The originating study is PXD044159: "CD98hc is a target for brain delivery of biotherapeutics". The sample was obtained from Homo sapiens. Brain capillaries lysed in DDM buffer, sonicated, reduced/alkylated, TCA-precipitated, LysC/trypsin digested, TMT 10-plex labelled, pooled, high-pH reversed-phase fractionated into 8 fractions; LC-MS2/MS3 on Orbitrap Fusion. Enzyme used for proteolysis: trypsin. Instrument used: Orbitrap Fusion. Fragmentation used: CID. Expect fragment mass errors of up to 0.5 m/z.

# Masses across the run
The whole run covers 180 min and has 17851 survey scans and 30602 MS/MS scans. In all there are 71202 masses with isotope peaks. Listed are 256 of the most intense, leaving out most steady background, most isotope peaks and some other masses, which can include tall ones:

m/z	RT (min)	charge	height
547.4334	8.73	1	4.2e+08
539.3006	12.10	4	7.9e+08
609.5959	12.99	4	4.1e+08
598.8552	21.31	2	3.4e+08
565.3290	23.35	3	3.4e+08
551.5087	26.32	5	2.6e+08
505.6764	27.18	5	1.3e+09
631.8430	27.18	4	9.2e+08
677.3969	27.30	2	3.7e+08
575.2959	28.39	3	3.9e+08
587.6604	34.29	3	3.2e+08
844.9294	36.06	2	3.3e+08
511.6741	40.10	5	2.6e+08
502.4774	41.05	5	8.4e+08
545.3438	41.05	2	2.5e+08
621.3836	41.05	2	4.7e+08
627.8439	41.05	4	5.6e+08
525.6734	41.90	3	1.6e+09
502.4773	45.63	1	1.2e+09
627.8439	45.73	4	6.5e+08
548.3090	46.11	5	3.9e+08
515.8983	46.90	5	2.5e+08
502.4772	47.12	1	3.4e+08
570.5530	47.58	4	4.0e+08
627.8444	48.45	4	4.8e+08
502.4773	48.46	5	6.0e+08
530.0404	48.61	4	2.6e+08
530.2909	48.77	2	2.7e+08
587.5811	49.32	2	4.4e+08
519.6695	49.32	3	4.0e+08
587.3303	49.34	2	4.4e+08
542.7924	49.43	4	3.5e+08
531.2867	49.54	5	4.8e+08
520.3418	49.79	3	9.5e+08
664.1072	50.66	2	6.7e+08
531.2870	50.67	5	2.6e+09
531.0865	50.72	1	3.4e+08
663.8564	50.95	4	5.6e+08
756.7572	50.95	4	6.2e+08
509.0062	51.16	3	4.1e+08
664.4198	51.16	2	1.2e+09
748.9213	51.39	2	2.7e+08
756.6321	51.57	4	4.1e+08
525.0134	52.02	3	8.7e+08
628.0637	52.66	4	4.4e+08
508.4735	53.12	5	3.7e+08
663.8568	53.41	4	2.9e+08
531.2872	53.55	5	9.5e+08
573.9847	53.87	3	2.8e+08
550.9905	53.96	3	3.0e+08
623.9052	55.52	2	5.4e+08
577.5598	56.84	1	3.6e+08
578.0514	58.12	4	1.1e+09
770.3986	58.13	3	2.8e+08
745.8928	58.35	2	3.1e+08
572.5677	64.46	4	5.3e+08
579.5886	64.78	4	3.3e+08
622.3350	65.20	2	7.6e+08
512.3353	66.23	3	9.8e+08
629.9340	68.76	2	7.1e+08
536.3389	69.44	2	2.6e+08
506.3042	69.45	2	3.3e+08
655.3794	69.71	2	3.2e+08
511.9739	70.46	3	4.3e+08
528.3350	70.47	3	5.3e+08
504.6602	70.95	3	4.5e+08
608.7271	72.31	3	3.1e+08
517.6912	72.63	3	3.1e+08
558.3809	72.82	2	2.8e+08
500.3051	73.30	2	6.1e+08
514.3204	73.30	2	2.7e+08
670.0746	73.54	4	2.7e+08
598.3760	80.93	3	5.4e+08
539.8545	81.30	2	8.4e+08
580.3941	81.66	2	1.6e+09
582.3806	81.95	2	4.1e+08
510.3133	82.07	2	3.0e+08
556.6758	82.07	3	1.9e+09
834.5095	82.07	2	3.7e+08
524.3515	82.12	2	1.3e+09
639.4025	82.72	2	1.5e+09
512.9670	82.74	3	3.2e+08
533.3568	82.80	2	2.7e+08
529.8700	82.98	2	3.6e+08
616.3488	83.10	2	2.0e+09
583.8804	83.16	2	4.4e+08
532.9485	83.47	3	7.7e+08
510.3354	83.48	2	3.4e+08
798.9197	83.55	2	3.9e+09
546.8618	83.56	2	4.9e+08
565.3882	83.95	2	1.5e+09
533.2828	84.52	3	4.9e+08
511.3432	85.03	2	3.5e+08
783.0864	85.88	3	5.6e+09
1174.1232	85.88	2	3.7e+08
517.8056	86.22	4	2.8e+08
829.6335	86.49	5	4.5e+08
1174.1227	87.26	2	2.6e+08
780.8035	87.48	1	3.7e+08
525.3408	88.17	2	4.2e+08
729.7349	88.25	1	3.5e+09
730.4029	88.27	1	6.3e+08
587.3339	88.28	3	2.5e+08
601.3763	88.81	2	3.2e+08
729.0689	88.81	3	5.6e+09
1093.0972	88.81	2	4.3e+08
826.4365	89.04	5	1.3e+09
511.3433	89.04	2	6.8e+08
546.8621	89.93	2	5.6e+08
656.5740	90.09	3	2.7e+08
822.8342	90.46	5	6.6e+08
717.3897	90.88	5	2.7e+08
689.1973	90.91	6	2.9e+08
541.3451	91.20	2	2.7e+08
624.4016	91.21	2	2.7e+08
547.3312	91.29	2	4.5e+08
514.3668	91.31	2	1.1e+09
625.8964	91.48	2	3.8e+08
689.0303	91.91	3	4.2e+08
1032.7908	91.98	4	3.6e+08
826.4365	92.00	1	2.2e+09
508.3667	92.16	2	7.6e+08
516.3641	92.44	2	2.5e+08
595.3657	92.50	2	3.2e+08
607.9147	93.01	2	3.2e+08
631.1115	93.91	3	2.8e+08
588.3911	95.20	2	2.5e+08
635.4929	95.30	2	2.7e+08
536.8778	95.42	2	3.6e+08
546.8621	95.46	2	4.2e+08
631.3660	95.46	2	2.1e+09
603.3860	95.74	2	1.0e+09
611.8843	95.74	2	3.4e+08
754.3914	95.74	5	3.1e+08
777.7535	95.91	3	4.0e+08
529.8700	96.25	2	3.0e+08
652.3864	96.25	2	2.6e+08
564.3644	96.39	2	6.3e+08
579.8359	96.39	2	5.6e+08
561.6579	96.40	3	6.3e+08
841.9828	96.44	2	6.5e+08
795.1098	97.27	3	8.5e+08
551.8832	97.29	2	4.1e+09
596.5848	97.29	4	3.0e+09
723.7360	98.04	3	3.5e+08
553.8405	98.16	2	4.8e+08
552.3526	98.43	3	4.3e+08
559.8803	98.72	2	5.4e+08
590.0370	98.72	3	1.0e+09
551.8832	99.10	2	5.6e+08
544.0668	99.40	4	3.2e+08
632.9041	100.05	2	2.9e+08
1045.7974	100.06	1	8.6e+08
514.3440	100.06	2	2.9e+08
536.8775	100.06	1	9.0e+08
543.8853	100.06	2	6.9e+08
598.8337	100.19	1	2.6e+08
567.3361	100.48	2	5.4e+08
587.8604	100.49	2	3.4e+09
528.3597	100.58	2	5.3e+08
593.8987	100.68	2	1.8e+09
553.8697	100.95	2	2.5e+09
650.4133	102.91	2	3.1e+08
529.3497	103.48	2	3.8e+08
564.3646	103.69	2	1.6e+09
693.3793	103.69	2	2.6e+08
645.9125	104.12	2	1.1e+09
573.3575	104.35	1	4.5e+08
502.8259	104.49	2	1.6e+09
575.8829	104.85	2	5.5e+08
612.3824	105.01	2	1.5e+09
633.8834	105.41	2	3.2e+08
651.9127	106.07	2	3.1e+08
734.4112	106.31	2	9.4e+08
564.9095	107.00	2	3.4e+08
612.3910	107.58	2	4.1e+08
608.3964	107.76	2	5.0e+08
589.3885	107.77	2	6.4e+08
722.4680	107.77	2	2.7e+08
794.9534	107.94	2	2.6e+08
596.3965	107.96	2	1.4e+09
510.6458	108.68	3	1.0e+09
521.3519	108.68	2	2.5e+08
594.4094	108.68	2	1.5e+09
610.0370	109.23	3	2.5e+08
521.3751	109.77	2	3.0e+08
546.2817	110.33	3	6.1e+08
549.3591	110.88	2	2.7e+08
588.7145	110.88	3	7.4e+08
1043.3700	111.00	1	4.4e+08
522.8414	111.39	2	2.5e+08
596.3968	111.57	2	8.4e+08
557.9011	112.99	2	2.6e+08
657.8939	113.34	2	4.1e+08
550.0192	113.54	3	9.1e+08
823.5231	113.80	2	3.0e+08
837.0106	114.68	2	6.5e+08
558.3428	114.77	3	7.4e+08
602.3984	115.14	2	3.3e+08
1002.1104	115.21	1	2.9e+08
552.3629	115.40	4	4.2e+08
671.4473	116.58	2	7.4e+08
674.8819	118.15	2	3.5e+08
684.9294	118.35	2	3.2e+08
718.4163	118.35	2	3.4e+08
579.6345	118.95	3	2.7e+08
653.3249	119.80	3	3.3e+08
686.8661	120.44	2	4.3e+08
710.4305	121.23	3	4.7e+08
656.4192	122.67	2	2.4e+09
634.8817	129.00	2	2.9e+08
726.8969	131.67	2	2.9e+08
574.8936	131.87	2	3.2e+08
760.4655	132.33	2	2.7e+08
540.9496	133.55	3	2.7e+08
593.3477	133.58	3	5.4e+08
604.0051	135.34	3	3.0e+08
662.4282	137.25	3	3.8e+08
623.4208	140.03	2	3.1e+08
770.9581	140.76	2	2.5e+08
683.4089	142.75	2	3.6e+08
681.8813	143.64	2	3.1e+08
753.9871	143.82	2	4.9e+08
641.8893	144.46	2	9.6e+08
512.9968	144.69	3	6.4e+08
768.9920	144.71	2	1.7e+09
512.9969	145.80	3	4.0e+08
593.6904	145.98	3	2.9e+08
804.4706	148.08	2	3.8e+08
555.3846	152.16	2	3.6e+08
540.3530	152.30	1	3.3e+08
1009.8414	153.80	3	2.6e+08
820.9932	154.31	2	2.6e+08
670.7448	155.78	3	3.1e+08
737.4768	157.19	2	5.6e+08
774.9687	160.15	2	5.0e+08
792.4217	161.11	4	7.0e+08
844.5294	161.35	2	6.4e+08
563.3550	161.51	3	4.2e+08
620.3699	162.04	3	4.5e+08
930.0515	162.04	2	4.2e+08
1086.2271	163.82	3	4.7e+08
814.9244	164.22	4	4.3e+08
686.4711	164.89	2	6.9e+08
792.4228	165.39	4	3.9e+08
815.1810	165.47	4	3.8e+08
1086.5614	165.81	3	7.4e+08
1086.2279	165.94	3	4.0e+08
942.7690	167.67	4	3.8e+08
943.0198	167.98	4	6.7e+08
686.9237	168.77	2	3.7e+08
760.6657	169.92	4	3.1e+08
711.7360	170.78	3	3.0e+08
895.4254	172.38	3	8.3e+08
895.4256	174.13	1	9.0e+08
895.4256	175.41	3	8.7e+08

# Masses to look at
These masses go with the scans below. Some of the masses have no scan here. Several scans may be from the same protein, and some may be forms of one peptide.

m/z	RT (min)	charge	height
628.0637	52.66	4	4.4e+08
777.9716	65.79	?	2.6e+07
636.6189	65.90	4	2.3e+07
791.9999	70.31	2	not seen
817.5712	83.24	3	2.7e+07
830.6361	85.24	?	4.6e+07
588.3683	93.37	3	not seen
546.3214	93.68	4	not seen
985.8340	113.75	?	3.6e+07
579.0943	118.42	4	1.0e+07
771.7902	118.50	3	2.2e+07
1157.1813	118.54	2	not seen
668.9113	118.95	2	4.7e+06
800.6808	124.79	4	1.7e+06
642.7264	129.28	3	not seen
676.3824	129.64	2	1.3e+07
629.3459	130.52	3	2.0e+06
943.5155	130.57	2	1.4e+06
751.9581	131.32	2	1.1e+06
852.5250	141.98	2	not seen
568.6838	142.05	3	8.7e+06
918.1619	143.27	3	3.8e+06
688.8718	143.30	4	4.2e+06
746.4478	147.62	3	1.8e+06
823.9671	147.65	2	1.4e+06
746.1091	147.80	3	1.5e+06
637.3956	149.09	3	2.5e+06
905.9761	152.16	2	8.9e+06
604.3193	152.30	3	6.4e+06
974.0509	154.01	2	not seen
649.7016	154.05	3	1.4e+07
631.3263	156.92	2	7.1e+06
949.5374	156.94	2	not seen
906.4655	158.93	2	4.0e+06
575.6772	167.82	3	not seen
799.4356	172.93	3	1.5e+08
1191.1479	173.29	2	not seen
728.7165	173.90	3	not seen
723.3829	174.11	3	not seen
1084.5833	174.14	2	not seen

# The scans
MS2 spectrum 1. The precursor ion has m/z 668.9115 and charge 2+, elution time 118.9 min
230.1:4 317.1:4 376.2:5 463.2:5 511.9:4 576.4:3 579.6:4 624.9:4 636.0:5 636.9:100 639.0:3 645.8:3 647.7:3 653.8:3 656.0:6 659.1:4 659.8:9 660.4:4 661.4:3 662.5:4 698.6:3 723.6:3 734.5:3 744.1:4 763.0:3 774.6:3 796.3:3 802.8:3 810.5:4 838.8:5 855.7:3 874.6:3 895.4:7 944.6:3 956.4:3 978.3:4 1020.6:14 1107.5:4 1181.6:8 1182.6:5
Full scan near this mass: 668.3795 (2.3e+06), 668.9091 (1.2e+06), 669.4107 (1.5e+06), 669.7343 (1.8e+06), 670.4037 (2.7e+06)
First choice: (+229.16)-SPISFLSK(+229.16), probability 0.90
Labelled peaks:
y1: 376.2
y2: 463.2
y3: 576.4
y5: 810.5
y7: 1020.6
b1: 317.1
b6: 874.6
parent-H2O^2: 659.8

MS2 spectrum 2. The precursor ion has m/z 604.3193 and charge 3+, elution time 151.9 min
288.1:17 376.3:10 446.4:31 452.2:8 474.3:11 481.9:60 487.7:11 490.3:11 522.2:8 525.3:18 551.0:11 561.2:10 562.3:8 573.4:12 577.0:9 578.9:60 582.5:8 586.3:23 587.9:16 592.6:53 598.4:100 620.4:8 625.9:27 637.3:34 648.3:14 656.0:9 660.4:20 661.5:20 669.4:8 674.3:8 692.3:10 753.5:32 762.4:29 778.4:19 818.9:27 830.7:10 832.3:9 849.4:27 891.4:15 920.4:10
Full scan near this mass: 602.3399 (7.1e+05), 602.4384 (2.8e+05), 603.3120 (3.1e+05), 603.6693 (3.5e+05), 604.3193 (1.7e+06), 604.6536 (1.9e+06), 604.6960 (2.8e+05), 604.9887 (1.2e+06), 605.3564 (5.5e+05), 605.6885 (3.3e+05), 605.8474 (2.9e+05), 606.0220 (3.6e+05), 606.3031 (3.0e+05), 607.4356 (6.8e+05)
First choice: (+229.16)-WFSAGLASNSSWLR, probability 0.99
Labelled peaks:
y2: 288.1
y3: 474.3
y4: 561.2
y5: 648.3
y7: 849.4
y8: 920.4
b5: 778.4
b6: 891.4
b6^2: 446.4
b7^2: 481.9
b8^2: 525.3
b9^2: 582.5
b10^2: 625.9
b11^2: 669.4
b13^2: 818.9
y7-NH3: 832.3
b9-H2O^2: 573.4
b11-H2O^2: 660.4
b12-H2O^2: 753.5
y6 or b12^2: 762.4
parent-H2O^3: 598.4

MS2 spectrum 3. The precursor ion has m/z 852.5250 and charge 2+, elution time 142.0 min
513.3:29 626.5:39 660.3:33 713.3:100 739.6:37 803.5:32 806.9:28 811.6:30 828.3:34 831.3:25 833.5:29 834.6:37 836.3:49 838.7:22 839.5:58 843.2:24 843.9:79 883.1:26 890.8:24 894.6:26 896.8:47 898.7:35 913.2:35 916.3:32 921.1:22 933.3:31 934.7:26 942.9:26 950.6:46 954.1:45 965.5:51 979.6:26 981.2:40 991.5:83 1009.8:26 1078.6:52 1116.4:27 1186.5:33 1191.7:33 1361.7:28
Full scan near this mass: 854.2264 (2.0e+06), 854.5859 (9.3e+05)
First choice: (+229.16)-LGLLLHDSIQIPR, probability 0.99
Labelled peaks:
y6: 713.3
y7: 828.3
y8: 965.5
y9: 1078.6
y10: 1191.7
y12: 1361.7
b5: 739.6
b7: 991.5
y4 or b3: 513.3
b4 or y5: 626.5

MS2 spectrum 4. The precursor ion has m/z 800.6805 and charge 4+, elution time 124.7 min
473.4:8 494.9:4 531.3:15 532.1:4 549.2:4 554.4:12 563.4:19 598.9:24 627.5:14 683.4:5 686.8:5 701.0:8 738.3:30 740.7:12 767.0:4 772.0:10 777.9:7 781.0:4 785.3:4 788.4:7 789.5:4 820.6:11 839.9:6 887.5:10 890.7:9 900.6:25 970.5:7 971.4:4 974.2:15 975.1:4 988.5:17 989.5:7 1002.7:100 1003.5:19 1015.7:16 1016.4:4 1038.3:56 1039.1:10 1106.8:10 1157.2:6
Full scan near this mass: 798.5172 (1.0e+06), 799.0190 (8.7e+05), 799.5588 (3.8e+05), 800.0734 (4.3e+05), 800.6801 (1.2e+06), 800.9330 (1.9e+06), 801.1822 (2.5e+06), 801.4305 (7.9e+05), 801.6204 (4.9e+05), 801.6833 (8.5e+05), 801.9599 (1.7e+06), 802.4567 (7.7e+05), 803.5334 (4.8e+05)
First choice: (+229.16)-TTVPC(+57.02)VTHAGFC(+57.02)C(+57.02)PLVVTMRPIPK(+229.16), probability 0.99
Labelled peaks:
y2: 473.4
y4: 683.4
y11^2: 740.7
y12^2: 820.6
y14^2: 974.2
y15^2: 1002.7
y16^2: 1038.3
y17^3: 738.3
y18^2: 1157.2
y21^3: 890.7
b3: 531.3
b5: 788.4
b6: 887.5
b7: 988.5
b8^2: 563.4
b9^2: 598.9
b10^2: 627.5
b11^2: 701.0
b12^2: 781.0
b16^2: 1015.7
b12-H2O^2 or y18^3: 772.0
y13^2 or b14-H2O^2: 900.6
y17^2 or b18-H2O^2: 1106.8
b3 M+1: 532.1
b5 M+1: 789.5
b7 M+1: 989.5

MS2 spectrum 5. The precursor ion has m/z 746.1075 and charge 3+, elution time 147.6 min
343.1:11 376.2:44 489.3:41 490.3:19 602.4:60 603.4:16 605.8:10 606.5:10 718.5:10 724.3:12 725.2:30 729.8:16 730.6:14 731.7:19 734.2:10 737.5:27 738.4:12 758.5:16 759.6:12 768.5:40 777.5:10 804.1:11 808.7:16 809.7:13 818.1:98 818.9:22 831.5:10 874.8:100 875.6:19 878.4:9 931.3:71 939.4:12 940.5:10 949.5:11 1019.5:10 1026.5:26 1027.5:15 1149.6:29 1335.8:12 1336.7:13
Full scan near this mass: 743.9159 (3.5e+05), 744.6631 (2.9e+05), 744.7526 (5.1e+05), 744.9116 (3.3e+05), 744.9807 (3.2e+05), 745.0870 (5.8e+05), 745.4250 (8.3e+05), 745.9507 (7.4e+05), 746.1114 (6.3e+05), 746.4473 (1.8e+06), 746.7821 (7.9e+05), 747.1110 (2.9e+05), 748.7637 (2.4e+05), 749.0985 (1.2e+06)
First choice: (+229.16)-FLTNAYSPVQQGVIIK(+229.16), probability 0.99
Labelled peaks:
y1: 376.2
y2: 489.3
y3: 602.4
y5: 758.5
y9^2: 605.8
b6: 939.4
b7: 1026.5
b12^2: 768.5
b13^2: 818.1
b14^2: 874.8
b15^2: 931.3
y3 M+1: 603.4
b7 M+1: 1027.5

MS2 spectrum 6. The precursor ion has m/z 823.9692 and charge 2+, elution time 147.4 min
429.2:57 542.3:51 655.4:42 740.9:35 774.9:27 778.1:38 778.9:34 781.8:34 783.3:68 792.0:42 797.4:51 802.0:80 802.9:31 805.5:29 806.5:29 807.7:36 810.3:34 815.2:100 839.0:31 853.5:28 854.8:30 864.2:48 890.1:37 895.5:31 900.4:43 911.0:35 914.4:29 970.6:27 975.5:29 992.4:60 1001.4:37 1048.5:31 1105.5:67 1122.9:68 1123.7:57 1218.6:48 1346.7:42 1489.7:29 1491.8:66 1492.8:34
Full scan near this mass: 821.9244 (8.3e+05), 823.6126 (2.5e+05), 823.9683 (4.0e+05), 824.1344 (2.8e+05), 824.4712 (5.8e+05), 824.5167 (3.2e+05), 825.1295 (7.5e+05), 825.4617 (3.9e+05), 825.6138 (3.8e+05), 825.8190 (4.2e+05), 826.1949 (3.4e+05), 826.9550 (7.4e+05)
First choice: (+229.16)-AQLIQMSWTALR, probability 0.99
Labelled peaks:
y8: 992.4
y9: 1105.5
y10: 1218.6
y11: 1346.7
b2: 429.2
b3: 542.3
b4: 655.4
b5: 783.3
b6: 914.4
b7: 1001.4
parent-H2O^2: 815.2

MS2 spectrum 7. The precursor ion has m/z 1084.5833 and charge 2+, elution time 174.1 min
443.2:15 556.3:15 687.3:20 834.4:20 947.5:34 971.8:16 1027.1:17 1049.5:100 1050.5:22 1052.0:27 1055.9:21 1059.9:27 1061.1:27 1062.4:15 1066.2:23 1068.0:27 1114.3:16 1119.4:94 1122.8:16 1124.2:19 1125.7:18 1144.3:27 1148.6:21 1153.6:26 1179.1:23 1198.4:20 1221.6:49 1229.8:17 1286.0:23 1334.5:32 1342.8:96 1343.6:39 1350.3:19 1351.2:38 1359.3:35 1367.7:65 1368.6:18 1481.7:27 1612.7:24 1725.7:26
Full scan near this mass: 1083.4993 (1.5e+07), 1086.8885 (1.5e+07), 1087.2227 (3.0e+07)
First choice: (+229.16)-NVIMFLGDGMGVSTVTAAR, probability 0.90
Labelled peaks:
y11: 1049.5
y13: 1221.6
y14: 1334.5
y15: 1481.7
y16: 1612.7
y17: 1725.7
b2: 443.2
b3: 556.3
b4: 687.3
b5: 834.4
b6: 947.5
b8: 1119.4
a9: 1148.6
y11 M+1: 1050.5

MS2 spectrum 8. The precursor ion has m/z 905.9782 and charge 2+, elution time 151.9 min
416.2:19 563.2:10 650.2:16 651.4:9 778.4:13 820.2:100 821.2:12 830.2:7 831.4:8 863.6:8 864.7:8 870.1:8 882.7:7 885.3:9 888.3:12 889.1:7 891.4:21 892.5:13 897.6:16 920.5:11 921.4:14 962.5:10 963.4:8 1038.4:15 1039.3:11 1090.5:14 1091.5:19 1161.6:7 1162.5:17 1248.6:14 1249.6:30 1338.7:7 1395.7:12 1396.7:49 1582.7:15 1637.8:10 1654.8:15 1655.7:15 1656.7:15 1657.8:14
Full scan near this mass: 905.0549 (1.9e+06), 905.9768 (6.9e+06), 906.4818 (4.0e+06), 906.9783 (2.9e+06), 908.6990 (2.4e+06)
The same neutral mass as scan 2, in a different charge state and at about the same time. Shared peaks include scan 2's b5, b6 and y8.
First choice: (+229.16)-WFSAGLASNSSWLR, probability 0.99
Labelled peaks:
y8: 920.5
y10: 1090.5
y11: 1161.6
y12: 1248.6
y13: 1395.7
b1: 416.2
b2: 563.2
b5: 778.4
b6: 891.4
b7: 962.5
y7-H2O: 831.4
a6: 863.6
b6 M+1: 892.5
b7 M+1: 963.4

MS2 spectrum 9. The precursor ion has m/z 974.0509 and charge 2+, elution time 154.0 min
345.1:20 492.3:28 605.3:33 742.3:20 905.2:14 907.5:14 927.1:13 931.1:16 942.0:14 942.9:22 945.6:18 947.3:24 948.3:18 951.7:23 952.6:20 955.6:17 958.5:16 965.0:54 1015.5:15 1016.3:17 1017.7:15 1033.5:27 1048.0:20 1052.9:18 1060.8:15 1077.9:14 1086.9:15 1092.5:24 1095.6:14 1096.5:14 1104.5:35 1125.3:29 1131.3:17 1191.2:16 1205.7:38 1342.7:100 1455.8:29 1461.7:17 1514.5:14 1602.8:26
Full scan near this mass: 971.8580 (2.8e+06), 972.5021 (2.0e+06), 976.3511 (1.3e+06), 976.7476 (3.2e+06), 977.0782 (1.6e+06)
First choice: (+229.16)-DFIHTASISFLTPLR, probability 0.99
Labelled peaks:
y9: 1033.5
y10: 1104.5
y11: 1205.7
y12: 1342.7
y13: 1455.8
y14: 1602.8
b1: 345.1
b3: 605.3
b4: 742.3
b11: 1461.7
y9-H2O: 1015.5
b2 or b7-H2O^2: 492.3
parent-H2O^2: 965.0

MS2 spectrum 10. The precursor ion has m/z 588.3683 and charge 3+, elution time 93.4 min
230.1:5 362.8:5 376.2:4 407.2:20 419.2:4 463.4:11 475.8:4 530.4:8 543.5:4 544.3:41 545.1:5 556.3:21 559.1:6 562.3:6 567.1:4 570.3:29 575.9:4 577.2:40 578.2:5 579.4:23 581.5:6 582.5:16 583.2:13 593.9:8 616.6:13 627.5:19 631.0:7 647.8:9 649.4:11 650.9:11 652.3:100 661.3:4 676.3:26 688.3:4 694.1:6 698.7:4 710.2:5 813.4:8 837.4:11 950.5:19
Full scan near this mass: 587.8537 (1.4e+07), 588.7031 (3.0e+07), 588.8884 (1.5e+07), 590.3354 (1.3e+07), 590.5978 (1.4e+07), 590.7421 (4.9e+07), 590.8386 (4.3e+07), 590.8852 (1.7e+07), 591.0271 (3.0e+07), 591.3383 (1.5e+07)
First choice: (+229.16)-AAIAAPILHVNSK(+229.16), probability 0.99
Labelled peaks:
y1: 376.2
y3: 577.2
y4: 676.3
y5: 813.4
y5^2: 407.2
b4: 556.3
b6^2: 362.8
b7: 837.4
b7^2: 419.2
b8: 950.5
b8^2: 475.8
b9^2: 544.3
b10^2: 593.9
b11^2: 650.9
y3-H2O: 559.1
parent-H2O^3: 582.5
y3 M+1: 578.2

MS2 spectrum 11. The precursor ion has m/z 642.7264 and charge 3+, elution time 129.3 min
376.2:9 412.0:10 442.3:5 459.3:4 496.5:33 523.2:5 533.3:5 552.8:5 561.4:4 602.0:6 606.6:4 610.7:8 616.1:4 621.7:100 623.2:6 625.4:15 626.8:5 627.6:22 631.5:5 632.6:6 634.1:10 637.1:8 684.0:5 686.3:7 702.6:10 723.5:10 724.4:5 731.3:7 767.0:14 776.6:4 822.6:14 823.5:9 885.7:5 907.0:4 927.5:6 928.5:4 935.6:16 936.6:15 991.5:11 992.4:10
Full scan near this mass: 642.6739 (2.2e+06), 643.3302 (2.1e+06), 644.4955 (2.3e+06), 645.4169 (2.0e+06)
First choice: (+229.16)-VLPALVIPAHYM(+15.99)K(+229.16), probability 0.99
Labelled peaks:
y1: 376.2
y2: 523.2
y3: 686.3
y6: 991.5
y6^2: 496.5
y7^2: 552.8
b2: 442.3
b5: 723.5
b6: 822.6
b7: 935.6
b11^2: 702.6
b7-H2O^2: 459.3
b12-H2O^2: 767.0
b6^2 or y4^2: 412.0
b5 M+1: 724.4

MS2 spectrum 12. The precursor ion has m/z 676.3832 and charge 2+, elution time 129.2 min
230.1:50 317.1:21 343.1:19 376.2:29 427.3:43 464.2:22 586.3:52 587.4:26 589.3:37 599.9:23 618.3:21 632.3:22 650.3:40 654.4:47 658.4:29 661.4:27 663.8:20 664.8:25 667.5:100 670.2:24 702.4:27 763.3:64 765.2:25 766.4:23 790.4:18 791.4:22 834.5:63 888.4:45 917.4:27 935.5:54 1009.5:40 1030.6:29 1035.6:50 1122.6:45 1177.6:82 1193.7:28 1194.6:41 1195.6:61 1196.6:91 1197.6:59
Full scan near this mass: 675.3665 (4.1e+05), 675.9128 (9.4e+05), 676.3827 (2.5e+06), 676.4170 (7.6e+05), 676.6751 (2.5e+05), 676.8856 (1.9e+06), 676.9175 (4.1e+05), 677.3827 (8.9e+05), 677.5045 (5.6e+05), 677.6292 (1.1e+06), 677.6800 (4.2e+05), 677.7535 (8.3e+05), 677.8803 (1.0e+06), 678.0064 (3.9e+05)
First choice: not identified

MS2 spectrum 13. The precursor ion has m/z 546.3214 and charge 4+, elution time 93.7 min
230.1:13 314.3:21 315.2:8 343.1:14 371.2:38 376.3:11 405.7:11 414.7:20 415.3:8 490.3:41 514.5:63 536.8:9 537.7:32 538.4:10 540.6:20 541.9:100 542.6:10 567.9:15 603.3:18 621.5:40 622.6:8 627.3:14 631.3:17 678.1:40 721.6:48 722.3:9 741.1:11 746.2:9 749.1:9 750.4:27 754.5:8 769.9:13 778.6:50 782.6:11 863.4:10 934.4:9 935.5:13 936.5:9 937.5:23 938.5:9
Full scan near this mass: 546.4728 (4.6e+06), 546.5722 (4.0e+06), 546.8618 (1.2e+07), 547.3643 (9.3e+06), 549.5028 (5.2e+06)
First choice: (+229.16)-FLHNSILRPSLQASTLR, probability 0.90
Labelled peaks:
y11^2: 621.5
y12^2: 678.1
y13^2: 721.6
y14^2: 778.6
b2: 490.3
b3: 627.3
b3^2: 314.3
b11^2: 754.5
b5^2 or y11^3: 414.7
parent-H2O^4: 541.9

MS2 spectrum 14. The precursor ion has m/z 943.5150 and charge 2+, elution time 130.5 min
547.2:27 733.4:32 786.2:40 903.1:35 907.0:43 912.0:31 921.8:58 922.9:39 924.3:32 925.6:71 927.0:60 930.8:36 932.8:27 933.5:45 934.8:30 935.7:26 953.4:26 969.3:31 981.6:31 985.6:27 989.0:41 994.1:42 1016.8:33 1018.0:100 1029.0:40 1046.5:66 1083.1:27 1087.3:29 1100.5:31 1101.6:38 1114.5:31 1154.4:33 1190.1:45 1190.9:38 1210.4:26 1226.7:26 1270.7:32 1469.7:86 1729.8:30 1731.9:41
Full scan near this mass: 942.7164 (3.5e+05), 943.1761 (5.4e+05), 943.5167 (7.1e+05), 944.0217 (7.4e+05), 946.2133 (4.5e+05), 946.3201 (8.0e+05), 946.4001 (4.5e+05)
First choice: (+229.16)-STPTGLFGYWGNK(+229.16), probability 0.90
Labelled peaks:
y3: 547.2
y4: 733.4
y6: 953.4
y7: 1100.5
y9: 1270.7
b7: 933.5
parent-H2O^2: 934.8

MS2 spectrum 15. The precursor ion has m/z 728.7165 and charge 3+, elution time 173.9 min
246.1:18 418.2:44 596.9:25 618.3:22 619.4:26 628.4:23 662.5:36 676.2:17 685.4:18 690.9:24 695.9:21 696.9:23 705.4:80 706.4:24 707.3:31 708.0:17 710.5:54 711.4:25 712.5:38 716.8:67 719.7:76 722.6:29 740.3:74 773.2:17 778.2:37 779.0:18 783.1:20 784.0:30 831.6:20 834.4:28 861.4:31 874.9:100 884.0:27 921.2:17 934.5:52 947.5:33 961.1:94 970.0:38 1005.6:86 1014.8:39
First choice: (+229.16)-NVIMFLGDGM(+15.99)GVSTVTAAR, probability 0.60 or (+229.16)-NVIM(+15.99)FLGDGMGVSTVTAAR, probability 0.25
Labelled peaks (best match):
y2: 246.1
y4: 418.2
y6: 618.3
y7: 705.4
y9: 861.4
y13^2: 619.4
y14^2: 676.2
y18^2: 921.2
b6: 947.5
b10^2: 662.5
b11^2: 690.9
b12^2: 740.3
b13^2: 784.0
b15^2: 884.0
b16^2: 934.5
b17^2: 970.0
b18^2: 1005.6
b15-H2O^2: 874.9
b17-H2O^2: 961.1
b5 or b14^2: 834.4
parent-H2O^3: 722.6
y7 M+1: 706.4

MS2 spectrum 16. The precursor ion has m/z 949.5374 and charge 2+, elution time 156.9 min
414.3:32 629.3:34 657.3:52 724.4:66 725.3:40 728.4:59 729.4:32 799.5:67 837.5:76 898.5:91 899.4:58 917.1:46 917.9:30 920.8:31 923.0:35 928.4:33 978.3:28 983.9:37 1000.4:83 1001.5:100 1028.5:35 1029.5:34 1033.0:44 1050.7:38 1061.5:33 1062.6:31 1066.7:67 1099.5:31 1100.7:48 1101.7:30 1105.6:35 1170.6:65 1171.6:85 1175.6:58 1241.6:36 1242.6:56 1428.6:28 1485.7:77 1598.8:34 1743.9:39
First choice: (+229.16)-ALGWAAVYLSTC(+57.02)K(+229.16), probability 0.99
Labelled peaks:
y4: 724.4
y5: 837.5
y6: 1000.4
y7: 1099.5
y8: 1170.6
y9: 1241.6
b2: 414.3
b4: 657.3
b5: 728.4
b6: 799.5
b7: 898.5
b8: 1061.5
a4: 629.3
y4 M+1: 725.3
b5 M+1: 729.4
b7 M+1: 899.4

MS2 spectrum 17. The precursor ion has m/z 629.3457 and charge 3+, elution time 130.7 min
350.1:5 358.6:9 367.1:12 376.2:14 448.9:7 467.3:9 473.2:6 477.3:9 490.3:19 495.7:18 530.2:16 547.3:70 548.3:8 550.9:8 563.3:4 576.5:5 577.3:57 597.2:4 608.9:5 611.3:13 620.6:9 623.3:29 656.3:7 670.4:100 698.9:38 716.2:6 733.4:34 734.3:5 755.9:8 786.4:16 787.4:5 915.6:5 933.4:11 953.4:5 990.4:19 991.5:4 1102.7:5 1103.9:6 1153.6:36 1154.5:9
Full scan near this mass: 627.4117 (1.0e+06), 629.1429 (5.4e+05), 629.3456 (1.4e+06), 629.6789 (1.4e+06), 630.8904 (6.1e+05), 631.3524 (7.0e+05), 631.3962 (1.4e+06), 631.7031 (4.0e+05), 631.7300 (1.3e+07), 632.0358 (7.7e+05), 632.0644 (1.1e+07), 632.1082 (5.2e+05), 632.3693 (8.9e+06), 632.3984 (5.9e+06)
The same neutral mass as scan 14, at another charge and at about the same time. Recurring here: that scan's b7, y3, y4 and y6.
First choice: (+229.16)-STPTGLFGYWGNK(+229.16), probability 0.99
Labelled peaks:
y1: 376.2
y2: 490.3
y3: 547.3
y4: 733.4
y4^2: 367.1
y5^2: 448.9
y6: 953.4
y6^2: 477.3
y7^2: 550.9
b6: 786.4
b7: 933.4
b7^2: 467.3
b8: 990.4
b8^2: 495.7
b9: 1153.6
b9^2: 577.3
b10^2: 670.4
b11^2: 698.9
b12^2: 755.9
y2-NH3: 473.2
y3-NH3: 530.2
b5-NH3: 656.3
parent-H2O^3: 623.3
y3 M+1: 548.3
y4 M+1: 734.3
b6 M+1: 787.4
b8 M+1: 991.5
b9 M+1: 1154.5

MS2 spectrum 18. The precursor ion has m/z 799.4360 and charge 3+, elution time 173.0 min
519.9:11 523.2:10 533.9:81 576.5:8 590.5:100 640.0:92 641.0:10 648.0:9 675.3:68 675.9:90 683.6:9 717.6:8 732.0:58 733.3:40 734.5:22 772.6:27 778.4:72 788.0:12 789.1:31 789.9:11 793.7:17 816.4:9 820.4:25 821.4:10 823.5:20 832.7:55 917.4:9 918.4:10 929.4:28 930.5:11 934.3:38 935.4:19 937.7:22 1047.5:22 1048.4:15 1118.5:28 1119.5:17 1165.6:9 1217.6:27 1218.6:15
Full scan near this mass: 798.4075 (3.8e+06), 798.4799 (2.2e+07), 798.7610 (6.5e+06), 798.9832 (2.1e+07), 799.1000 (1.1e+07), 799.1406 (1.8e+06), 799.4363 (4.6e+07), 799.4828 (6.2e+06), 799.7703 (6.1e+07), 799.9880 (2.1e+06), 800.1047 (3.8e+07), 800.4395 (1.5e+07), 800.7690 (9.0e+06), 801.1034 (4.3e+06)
First choice: (+229.16)-DFQPVLHLVALNSPLSGGM(+15.99)R, probability 0.99
Labelled peaks:
y5: 523.2
y7: 733.3
y8: 820.4
y9: 934.3
y10: 1047.5
y11: 1118.5
y12: 1217.6
b5: 816.4
b6: 929.4
b7^2: 533.9
b8^2: 590.5
b9^2: 640.0
b10^2: 675.3
b11^2: 732.0
b12^2: 789.1
b13^2: 832.7
b15^2: 937.7
y9-NH3: 917.4
b13-H2O^2: 823.5
parent-H2O^3: 793.7
y8 M+1: 821.4
b6 M+1: 930.5
y9 M+1: 935.4
y10 M+1: 1048.4
y11 M+1: 1119.5
y12 M+1: 1218.6

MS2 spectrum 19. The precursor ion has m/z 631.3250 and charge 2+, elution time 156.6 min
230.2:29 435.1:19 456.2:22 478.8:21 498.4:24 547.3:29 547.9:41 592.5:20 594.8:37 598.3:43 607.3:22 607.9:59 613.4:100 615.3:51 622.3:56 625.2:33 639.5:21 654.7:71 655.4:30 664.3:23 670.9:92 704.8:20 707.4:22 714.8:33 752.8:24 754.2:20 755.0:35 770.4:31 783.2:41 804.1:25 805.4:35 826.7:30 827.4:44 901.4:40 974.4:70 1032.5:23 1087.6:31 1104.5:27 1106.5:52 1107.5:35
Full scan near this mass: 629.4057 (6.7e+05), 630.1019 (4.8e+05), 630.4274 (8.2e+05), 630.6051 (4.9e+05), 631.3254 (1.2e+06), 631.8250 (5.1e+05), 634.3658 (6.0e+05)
First choice: (+229.16)-MMFMGFIR, probability 0.99
Labelled peaks:
y3: 435.1
y6: 770.4
y7: 901.4
b3: 639.5
b5: 827.4
b6: 974.4
b7: 1087.6
parent-H2O^2: 622.3

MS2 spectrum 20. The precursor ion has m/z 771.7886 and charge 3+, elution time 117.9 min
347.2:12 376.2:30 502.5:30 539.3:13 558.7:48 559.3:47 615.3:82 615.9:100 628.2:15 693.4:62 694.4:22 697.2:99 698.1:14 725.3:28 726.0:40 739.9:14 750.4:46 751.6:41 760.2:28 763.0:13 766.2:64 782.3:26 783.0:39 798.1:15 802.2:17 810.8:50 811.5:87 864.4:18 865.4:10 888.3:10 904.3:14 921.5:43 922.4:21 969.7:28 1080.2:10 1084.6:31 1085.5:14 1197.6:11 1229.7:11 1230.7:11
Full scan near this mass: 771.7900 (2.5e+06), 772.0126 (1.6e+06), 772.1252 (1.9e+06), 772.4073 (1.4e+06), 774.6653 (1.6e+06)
First choice: (+229.16)-K(+229.16)PFTAILYGNGPGYK(+229.16), probability 0.99
Labelled peaks:
y1: 376.2
y2: 539.3
y4: 693.4
y4^2: 347.2
y5: 750.4
y6: 864.4
y7: 921.5
y8: 1084.6
y9: 1197.6
b5^2: 502.5
b6^2: 558.7
b7: 1229.7
b7^2: 615.3
b8^2: 697.2
b9^2: 725.3
b10^2: 782.3
b11^2: 810.8
b13^2: 888.3
b14^2: 969.7
y4 M+1: 694.4
y6 M+1: 865.4
y7 M+1: 922.4
y8 M+1: 1085.5
b7 M+1: 1230.7

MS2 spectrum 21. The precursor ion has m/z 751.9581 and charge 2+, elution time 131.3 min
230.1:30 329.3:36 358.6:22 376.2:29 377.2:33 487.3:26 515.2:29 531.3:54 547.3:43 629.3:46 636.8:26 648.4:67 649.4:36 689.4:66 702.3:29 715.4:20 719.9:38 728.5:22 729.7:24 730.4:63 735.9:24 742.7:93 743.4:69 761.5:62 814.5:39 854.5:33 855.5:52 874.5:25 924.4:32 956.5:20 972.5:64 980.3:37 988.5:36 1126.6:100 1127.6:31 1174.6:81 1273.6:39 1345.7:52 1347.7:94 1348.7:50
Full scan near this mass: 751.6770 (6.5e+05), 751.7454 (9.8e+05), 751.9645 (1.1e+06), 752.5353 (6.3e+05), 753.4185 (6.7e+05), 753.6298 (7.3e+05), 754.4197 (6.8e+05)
First choice: (+229.16)-VWNIITGNK(+229.16), probability 0.99
Labelled peaks:
y1: 376.2
y3: 547.3
y4: 648.4
y5: 761.5
y6: 874.5
y7: 988.5
y8: 1174.6
b1: 329.3
b2: 515.2
b3: 629.3
b5: 855.5
b6: 956.5
a2: 487.3
parent-H2O^2: 742.7
y4 M+1: 649.4

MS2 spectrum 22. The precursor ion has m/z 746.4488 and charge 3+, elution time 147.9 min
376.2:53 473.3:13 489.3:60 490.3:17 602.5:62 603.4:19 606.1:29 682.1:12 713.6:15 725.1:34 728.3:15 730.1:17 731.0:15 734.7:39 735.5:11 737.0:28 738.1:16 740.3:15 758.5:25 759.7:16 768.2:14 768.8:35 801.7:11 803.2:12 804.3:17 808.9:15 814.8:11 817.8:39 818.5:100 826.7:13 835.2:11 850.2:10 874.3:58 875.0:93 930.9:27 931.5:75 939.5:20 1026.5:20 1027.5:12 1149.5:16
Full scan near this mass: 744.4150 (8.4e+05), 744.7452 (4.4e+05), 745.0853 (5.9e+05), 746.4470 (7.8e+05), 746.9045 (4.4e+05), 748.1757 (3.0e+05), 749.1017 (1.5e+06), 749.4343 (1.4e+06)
First choice: (+229.16)-FLTNAYSPVQ(+0.98)QGVIIK(+229.16), probability 0.30 or (+229.16)-FLTNAYSPVQQ(+0.98)GVIIK(+229.16), probability 0.30 or (+229.16)-FLTN(+0.98)AYSPVQQGVIIK(+229.16), probability 0.25
Labelled peaks (best match):
y1: 376.2
y2: 489.3
y3: 602.5
y5: 758.5
y14^2: 874.3
y15^2: 930.9
b6: 939.5
b7: 1026.5
b11^2: 740.3
b12^2: 768.8
b13^2: 818.5
y3 M+1: 603.4
b7 M+1: 1027.5

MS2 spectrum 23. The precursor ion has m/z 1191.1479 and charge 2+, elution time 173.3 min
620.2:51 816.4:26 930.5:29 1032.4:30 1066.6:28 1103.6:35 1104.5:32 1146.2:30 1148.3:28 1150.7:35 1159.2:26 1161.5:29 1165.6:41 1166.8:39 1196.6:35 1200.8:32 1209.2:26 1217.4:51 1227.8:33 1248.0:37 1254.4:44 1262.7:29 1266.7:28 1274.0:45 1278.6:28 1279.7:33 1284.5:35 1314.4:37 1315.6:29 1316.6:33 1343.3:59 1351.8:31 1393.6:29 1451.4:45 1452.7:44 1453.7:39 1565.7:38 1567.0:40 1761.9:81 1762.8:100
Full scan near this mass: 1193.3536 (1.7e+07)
First choice: none found

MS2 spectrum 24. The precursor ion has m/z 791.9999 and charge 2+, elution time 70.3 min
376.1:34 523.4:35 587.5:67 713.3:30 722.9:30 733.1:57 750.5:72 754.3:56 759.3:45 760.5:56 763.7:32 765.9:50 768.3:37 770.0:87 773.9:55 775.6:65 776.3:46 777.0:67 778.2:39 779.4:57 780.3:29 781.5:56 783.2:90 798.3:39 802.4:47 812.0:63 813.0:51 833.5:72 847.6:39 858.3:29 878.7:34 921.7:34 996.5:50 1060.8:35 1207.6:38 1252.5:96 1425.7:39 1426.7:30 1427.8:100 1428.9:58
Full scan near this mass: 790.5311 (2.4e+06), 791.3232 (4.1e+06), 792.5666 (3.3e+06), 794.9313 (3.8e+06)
First choice: (+229.16)-K(+229.16)YPNVFK(+229.16), probability 0.95
Labelled peaks:
y1: 376.1
y2: 523.4
y5: 833.5
y6: 996.5
b1: 587.5
b2: 750.5
b3: 847.6
b5: 1060.8
b6: 1207.6
parent-H2O^2: 783.2

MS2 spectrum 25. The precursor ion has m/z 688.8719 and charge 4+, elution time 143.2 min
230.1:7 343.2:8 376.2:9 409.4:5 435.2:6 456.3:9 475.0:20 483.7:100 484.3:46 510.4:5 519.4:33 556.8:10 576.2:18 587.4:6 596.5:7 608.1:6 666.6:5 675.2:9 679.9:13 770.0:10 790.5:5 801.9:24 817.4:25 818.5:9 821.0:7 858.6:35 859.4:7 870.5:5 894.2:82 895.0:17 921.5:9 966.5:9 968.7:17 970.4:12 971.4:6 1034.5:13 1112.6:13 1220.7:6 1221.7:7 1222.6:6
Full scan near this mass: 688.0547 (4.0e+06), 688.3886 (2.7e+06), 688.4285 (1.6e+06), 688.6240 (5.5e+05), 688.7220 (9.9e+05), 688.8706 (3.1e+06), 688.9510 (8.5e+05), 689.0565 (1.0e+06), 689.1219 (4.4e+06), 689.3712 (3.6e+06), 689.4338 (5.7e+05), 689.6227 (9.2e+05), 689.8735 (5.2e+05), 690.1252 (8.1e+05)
First choice: (+229.16)-MQSLQPVVSC(+57.02)GWLAPPPNGQK(+229.16), probability 0.90
Labelled peaks:
y1: 376.2
y4: 675.2
y6^2: 435.2
y7: 966.5
y7^2: 483.7
y8^2: 519.4
y13^2: 821.0
y14^2: 870.5
y16^2: 968.7
b3: 576.2
b5: 817.4
b5^2: 409.4
b8: 1112.6
b8^2: 556.8
b12^2: 801.9
b13^2: 858.6
b14^2: 894.2
b5 M+1: 818.5

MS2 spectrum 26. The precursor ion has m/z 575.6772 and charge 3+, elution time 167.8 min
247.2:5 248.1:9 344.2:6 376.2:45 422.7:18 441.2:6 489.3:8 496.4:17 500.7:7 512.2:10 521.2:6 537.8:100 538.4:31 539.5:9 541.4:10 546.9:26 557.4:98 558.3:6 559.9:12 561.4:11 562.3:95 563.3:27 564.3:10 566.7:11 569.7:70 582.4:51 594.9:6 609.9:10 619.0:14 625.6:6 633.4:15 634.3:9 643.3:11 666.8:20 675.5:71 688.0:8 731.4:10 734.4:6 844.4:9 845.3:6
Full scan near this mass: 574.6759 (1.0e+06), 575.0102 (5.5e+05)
First choice: (+229.16)-GAYPIIFTAWK(+229.16), probability 0.99
Labelled peaks:
y1: 376.2
y2: 562.3
y3: 633.4
y4: 734.4
y5^2: 441.2
b3: 521.2
b5: 731.4
b6: 844.4
b6^2: 422.7
b7^2: 496.4
b8^2: 546.9
b9^2: 582.4
b10^2: 675.5
b8-H2O^2: 537.8
parent-H2O^3: 569.7
y2 M+1: 563.3
b6 M+1: 845.3

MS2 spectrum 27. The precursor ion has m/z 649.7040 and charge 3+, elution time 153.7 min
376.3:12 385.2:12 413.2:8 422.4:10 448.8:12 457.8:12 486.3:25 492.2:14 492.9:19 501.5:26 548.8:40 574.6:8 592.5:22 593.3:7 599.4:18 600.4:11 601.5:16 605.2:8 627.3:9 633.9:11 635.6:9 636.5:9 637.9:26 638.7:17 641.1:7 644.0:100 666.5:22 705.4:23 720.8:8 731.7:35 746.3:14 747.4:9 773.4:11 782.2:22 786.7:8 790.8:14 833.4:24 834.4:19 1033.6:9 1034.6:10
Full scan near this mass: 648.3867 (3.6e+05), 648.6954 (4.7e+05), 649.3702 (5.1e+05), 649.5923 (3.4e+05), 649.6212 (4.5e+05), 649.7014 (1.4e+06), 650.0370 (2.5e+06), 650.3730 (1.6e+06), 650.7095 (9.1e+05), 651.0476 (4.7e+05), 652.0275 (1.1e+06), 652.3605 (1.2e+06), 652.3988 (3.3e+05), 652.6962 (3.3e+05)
First choice: (+229.16)-DFIHTASISFLTPLR, probability 0.99
Labelled peaks:
y3: 385.2
y4: 486.3
y5: 599.4
y6: 746.3
y7: 833.4
y9: 1033.6
b2: 492.2
b3: 605.2
b5^2: 422.4
b6^2: 457.8
b7^2: 501.5
b9^2: 601.5
b11^2: 731.7
b12^2: 782.2
b5-H2O^2: 413.2
b8-H2O^2: 548.8
b9-H2O^2: 592.5
parent-H2O^3: 644.0
y6 M+1: 747.4

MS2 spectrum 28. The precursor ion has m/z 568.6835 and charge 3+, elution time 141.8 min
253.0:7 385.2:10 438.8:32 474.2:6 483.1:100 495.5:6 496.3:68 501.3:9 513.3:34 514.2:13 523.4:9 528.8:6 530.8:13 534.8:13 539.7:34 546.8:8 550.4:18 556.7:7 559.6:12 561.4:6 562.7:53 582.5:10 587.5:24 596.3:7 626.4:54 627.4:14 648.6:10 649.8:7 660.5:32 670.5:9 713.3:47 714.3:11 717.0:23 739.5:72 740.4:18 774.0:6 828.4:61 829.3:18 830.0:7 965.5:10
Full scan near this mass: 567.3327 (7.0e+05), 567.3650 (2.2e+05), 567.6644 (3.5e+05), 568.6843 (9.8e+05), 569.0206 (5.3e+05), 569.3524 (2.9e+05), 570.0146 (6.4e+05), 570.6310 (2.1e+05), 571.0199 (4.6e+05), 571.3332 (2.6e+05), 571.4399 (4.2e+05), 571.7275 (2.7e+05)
Same neutral mass as scan 3, at another charge and at about the same time. The peaks in common include that scan's b5, y6, y7 and y8.
First choice: (+229.16)-LGLLLHDSIQIPR, probability 0.99
Labelled peaks:
y3: 385.2
y6: 713.3
y7: 828.4
y8: 965.5
y8^2: 483.1
b5: 739.5
b6^2: 438.8
b7^2: 496.3
b10^2: 660.5
b11^2: 717.0
y8-H2O^2: 474.2
y4 or b3: 513.3
b8-H2O^2 or y9-H2O^2: 530.8
y9^2 or b8^2: 539.7
b9-H2O^2 or y10-H2O^2: 587.5
b4 or y5: 626.4
parent-H2O^3: 562.7
y6 M+1: 714.3
b5 M+1: 740.4
y7 M+1: 829.3

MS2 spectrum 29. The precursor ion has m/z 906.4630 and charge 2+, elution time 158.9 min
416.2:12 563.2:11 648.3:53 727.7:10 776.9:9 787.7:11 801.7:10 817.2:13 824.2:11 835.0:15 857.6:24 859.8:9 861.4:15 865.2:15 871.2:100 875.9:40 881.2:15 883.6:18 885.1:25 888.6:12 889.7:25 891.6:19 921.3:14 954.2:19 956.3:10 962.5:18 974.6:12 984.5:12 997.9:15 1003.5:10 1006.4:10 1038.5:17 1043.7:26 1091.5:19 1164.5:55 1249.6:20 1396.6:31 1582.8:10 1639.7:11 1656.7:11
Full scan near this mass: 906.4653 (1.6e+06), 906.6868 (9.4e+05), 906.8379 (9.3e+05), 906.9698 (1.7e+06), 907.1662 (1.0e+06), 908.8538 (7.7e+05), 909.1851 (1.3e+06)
Relative to scan 8, this peptide measures about 0.97 Da heavier. The peaks in common include that scan's b1, b2, b6 and b7.
First choice: (+229.16)-WFSAGLASN(+0.98)SSWLR, probability 0.75
Labelled peaks:
y5: 648.3
y8: 921.3
y10: 1091.5
y12: 1249.6
y13: 1396.6
b1: 416.2
b2: 563.2
b6: 891.6
b7: 962.5
b9: 1164.5

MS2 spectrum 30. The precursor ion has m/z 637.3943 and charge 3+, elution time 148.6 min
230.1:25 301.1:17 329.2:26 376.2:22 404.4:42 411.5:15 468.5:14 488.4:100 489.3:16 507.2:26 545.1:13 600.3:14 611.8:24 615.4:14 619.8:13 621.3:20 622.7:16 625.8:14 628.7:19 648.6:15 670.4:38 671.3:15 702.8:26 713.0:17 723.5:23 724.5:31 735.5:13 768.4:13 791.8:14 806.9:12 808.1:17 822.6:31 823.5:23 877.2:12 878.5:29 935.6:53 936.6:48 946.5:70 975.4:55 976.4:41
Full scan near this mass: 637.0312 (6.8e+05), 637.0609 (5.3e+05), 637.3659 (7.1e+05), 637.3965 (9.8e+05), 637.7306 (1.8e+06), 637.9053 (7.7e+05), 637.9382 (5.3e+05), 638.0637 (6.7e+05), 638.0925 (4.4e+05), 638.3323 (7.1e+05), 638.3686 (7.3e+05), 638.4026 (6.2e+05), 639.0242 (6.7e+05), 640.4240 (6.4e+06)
Against scan 11, the neutral mass is about 16.00 Da lighter. Shared peaks include scan 11's b5, b6, b7, b11^2 and y1. Shifted by that mass, divided by the ion's charge: that scan's y2 to 507.2, y3 to 670.4, y6 to 975.4, y6^2 to 488.4, y7^2 to 545.1.
First choice: (+229.16)-VLPALVIPAHYMK(+229.16), probability 0.99
Labelled peaks:
y1: 376.2
y2: 507.2
y3: 670.4
y4^2: 404.4
y5: 878.5
y6: 975.4
y6^2: 488.4
y7^2: 545.1
y12^2: 791.8
b1: 329.2
b5: 723.5
b6: 822.6
b7: 935.6
b7^2: 468.5
b10^2: 621.3
b11^2: 702.8
b12^2: 768.4
a1: 301.1
y3 M+1: 671.3
y6 M+1: 976.4

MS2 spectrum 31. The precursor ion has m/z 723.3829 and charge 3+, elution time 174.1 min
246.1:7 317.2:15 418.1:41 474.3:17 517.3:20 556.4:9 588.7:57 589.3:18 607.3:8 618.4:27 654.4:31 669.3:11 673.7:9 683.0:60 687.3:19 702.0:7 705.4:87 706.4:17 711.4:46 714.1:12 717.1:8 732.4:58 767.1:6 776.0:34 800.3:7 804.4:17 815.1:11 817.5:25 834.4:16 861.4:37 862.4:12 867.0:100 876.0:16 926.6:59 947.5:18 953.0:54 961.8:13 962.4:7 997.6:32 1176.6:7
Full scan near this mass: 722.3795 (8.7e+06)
Same neutral mass as scan 7, in a different charge state and at about the same time. The peaks in common include that scan's b3, b5 and b6.
First choice: (+229.16)-NVIMFLGDGMGVSTVTAAR, probability 0.99
Labelled peaks:
y2: 246.1
y3: 317.2
y4: 418.1
y5: 517.3
y6: 618.4
y7: 705.4
y8: 804.4
y9: 861.4
b3: 556.4
b5: 834.4
b6: 947.5
b6^2: 474.3
b9: 1176.6
b9^2: 588.7
b10^2: 654.4
b11^2: 683.0
b12^2: 732.4
b13^2: 776.0
b15^2: 876.0
b16^2: 926.6
b17^2: 961.8
b18^2: 997.6
b4-H2O: 669.3
b11-H2O^2: 673.7
b13-H2O^2: 767.1
b14-H2O^2: 817.5
b15-H2O^2: 867.0
b17-H2O^2: 953.0
b4 or y7-H2O: 687.3
y7 M+1: 706.4
y9 M+1: 862.4

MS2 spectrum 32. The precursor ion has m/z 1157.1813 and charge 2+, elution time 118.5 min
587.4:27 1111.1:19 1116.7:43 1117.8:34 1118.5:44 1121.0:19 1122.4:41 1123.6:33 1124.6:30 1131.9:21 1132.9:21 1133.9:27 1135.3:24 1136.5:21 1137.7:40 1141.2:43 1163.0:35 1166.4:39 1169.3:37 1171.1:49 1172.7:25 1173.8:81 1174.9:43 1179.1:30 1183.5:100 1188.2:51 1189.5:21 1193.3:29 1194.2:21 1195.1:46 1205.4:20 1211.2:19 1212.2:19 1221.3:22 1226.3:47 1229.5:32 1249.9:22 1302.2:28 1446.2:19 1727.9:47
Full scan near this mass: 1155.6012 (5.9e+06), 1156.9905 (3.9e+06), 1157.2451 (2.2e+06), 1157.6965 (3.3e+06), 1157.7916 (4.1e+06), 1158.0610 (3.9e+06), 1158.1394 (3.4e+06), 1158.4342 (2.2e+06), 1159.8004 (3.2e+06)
First choice: (+229.16)-K(+229.16)PFTAILYGNGPGYK(+229.16), probability 0.60
Labelled peaks:
b1: 587.4
b6: 1116.7
b7: 1229.5
b6 M+1: 1117.8

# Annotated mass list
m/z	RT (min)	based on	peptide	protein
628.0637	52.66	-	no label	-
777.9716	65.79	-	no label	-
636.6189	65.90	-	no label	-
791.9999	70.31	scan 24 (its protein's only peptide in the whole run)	(+229.16)-K(+229.16)YPNVFK(+229.16)	AHCYL1 (rests on one peptide)
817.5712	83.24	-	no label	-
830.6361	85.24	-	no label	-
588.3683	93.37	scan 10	(+229.16)-AAIAAPILHVNSK(+229.16)	GGT5
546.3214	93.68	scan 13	(+229.16)-FLHNSILRPSLQASTLR	GGT5
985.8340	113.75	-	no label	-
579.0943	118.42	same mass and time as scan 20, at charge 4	(+229.16)-K(+229.16)PFTAILYGNGPGYK(+229.16)	ALPL
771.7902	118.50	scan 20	(+229.16)-K(+229.16)PFTAILYGNGPGYK(+229.16)	ALPL
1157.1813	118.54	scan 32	(+229.16)-K(+229.16)PFTAILYGNGPGYK(+229.16) (uncertain)	ALPL, if the peptide is right
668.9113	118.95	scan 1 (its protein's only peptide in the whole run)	(+229.16)-SPISFLSK(+229.16)	MICAL3 (rests on one peptide)
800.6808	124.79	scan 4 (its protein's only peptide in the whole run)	(+229.16)-TTVPC(+57.02)VTHAGFC(+57.02)C(+57.02)PLVVTMRPIPK(+229.16)	DGLUCY (rests on one peptide)
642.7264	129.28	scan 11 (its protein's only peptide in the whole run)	(+229.16)-VLPALVIPAHYM(+15.99)K(+229.16)	FAM171A1 (rests on one peptide)
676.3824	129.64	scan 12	no label	-
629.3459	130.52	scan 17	(+229.16)-STPTGLFGYWGNK(+229.16)	INPP5K
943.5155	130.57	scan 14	(+229.16)-STPTGLFGYWGNK(+229.16)	INPP5K
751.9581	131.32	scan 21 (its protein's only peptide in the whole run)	(+229.16)-VWNIITGNK(+229.16)	APAF1 (rests on one peptide)
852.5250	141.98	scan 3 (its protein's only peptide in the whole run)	(+229.16)-LGLLLHDSIQIPR	DMD (rests on one peptide)
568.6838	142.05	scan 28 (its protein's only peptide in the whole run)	(+229.16)-LGLLLHDSIQIPR	DMD (rests on one peptide)
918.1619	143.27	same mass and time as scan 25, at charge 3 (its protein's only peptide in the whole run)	(+229.16)-MQSLQPVVSC(+57.02)GWLAPPPNGQK(+229.16)	SUSD2 (rests on one peptide)
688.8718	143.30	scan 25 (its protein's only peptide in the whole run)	(+229.16)-MQSLQPVVSC(+57.02)GWLAPPPNGQK(+229.16)	SUSD2 (rests on one peptide)
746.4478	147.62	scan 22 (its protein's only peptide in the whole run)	(+229.16)-FLTNAYSPVQ(+0.98)QGVIIK(+229.16) (uncertain)	PGBD5 (rests on one peptide)
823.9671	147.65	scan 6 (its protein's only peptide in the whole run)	(+229.16)-AQLIQMSWTALR	RADIL (rests on one peptide)
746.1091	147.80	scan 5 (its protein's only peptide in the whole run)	(+229.16)-FLTNAYSPVQQGVIIK(+229.16)	PGBD5 (rests on one peptide)
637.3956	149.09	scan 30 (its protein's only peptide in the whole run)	(+229.16)-VLPALVIPAHYMK(+229.16)	FAM171A1 (rests on one peptide)
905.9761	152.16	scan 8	(+229.16)-WFSAGLASNSSWLR	PTGDS
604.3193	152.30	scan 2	(+229.16)-WFSAGLASNSSWLR	PTGDS
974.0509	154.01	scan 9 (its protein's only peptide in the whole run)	(+229.16)-DFIHTASISFLTPLR	SH3GLB2 (rests on one peptide)
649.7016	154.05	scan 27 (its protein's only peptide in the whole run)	(+229.16)-DFIHTASISFLTPLR	SH3GLB2 (rests on one peptide)
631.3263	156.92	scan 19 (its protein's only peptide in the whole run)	(+229.16)-MMFMGFIR	PRXL2A (rests on one peptide)
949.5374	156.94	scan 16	(+229.16)-ALGWAAVYLSTC(+57.02)K(+229.16)	TAPBP
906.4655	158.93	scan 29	(+229.16)-WFSAGLASN(+0.98)SSWLR (uncertain)	PTGDS, if the peptide is right
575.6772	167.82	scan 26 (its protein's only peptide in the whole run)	(+229.16)-GAYPIIFTAWK(+229.16)	ARMC6 (rests on one peptide)
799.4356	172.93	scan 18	(+229.16)-DFQPVLHLVALNSPLSGGM(+15.99)R	COL18A1
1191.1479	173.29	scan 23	no label	-
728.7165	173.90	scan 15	(+229.16)-NVIMFLGDGM(+15.99)GVSTVTAAR (site uncertain)	ALPL
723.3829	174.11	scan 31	(+229.16)-NVIMFLGDGMGVSTVTAAR	ALPL
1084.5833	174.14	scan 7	(+229.16)-NVIMFLGDGMGVSTVTAAR	ALPL

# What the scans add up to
- Scans 7, 15, 20 and 31: 2 peptides of Alkaline phosphatase, tissue-nonspecific isozyme (ALPL, P05186). These scans cover residues 53-71 and 408-422 of its 524 residues. Scan 32 may belong here too.
- Scans 10 and 13: 2 peptides of Glutathione hydrolase 5 proenzyme (GGT5, P36269). These scans cover residues 183-199 and 515-527 of its 586 residues.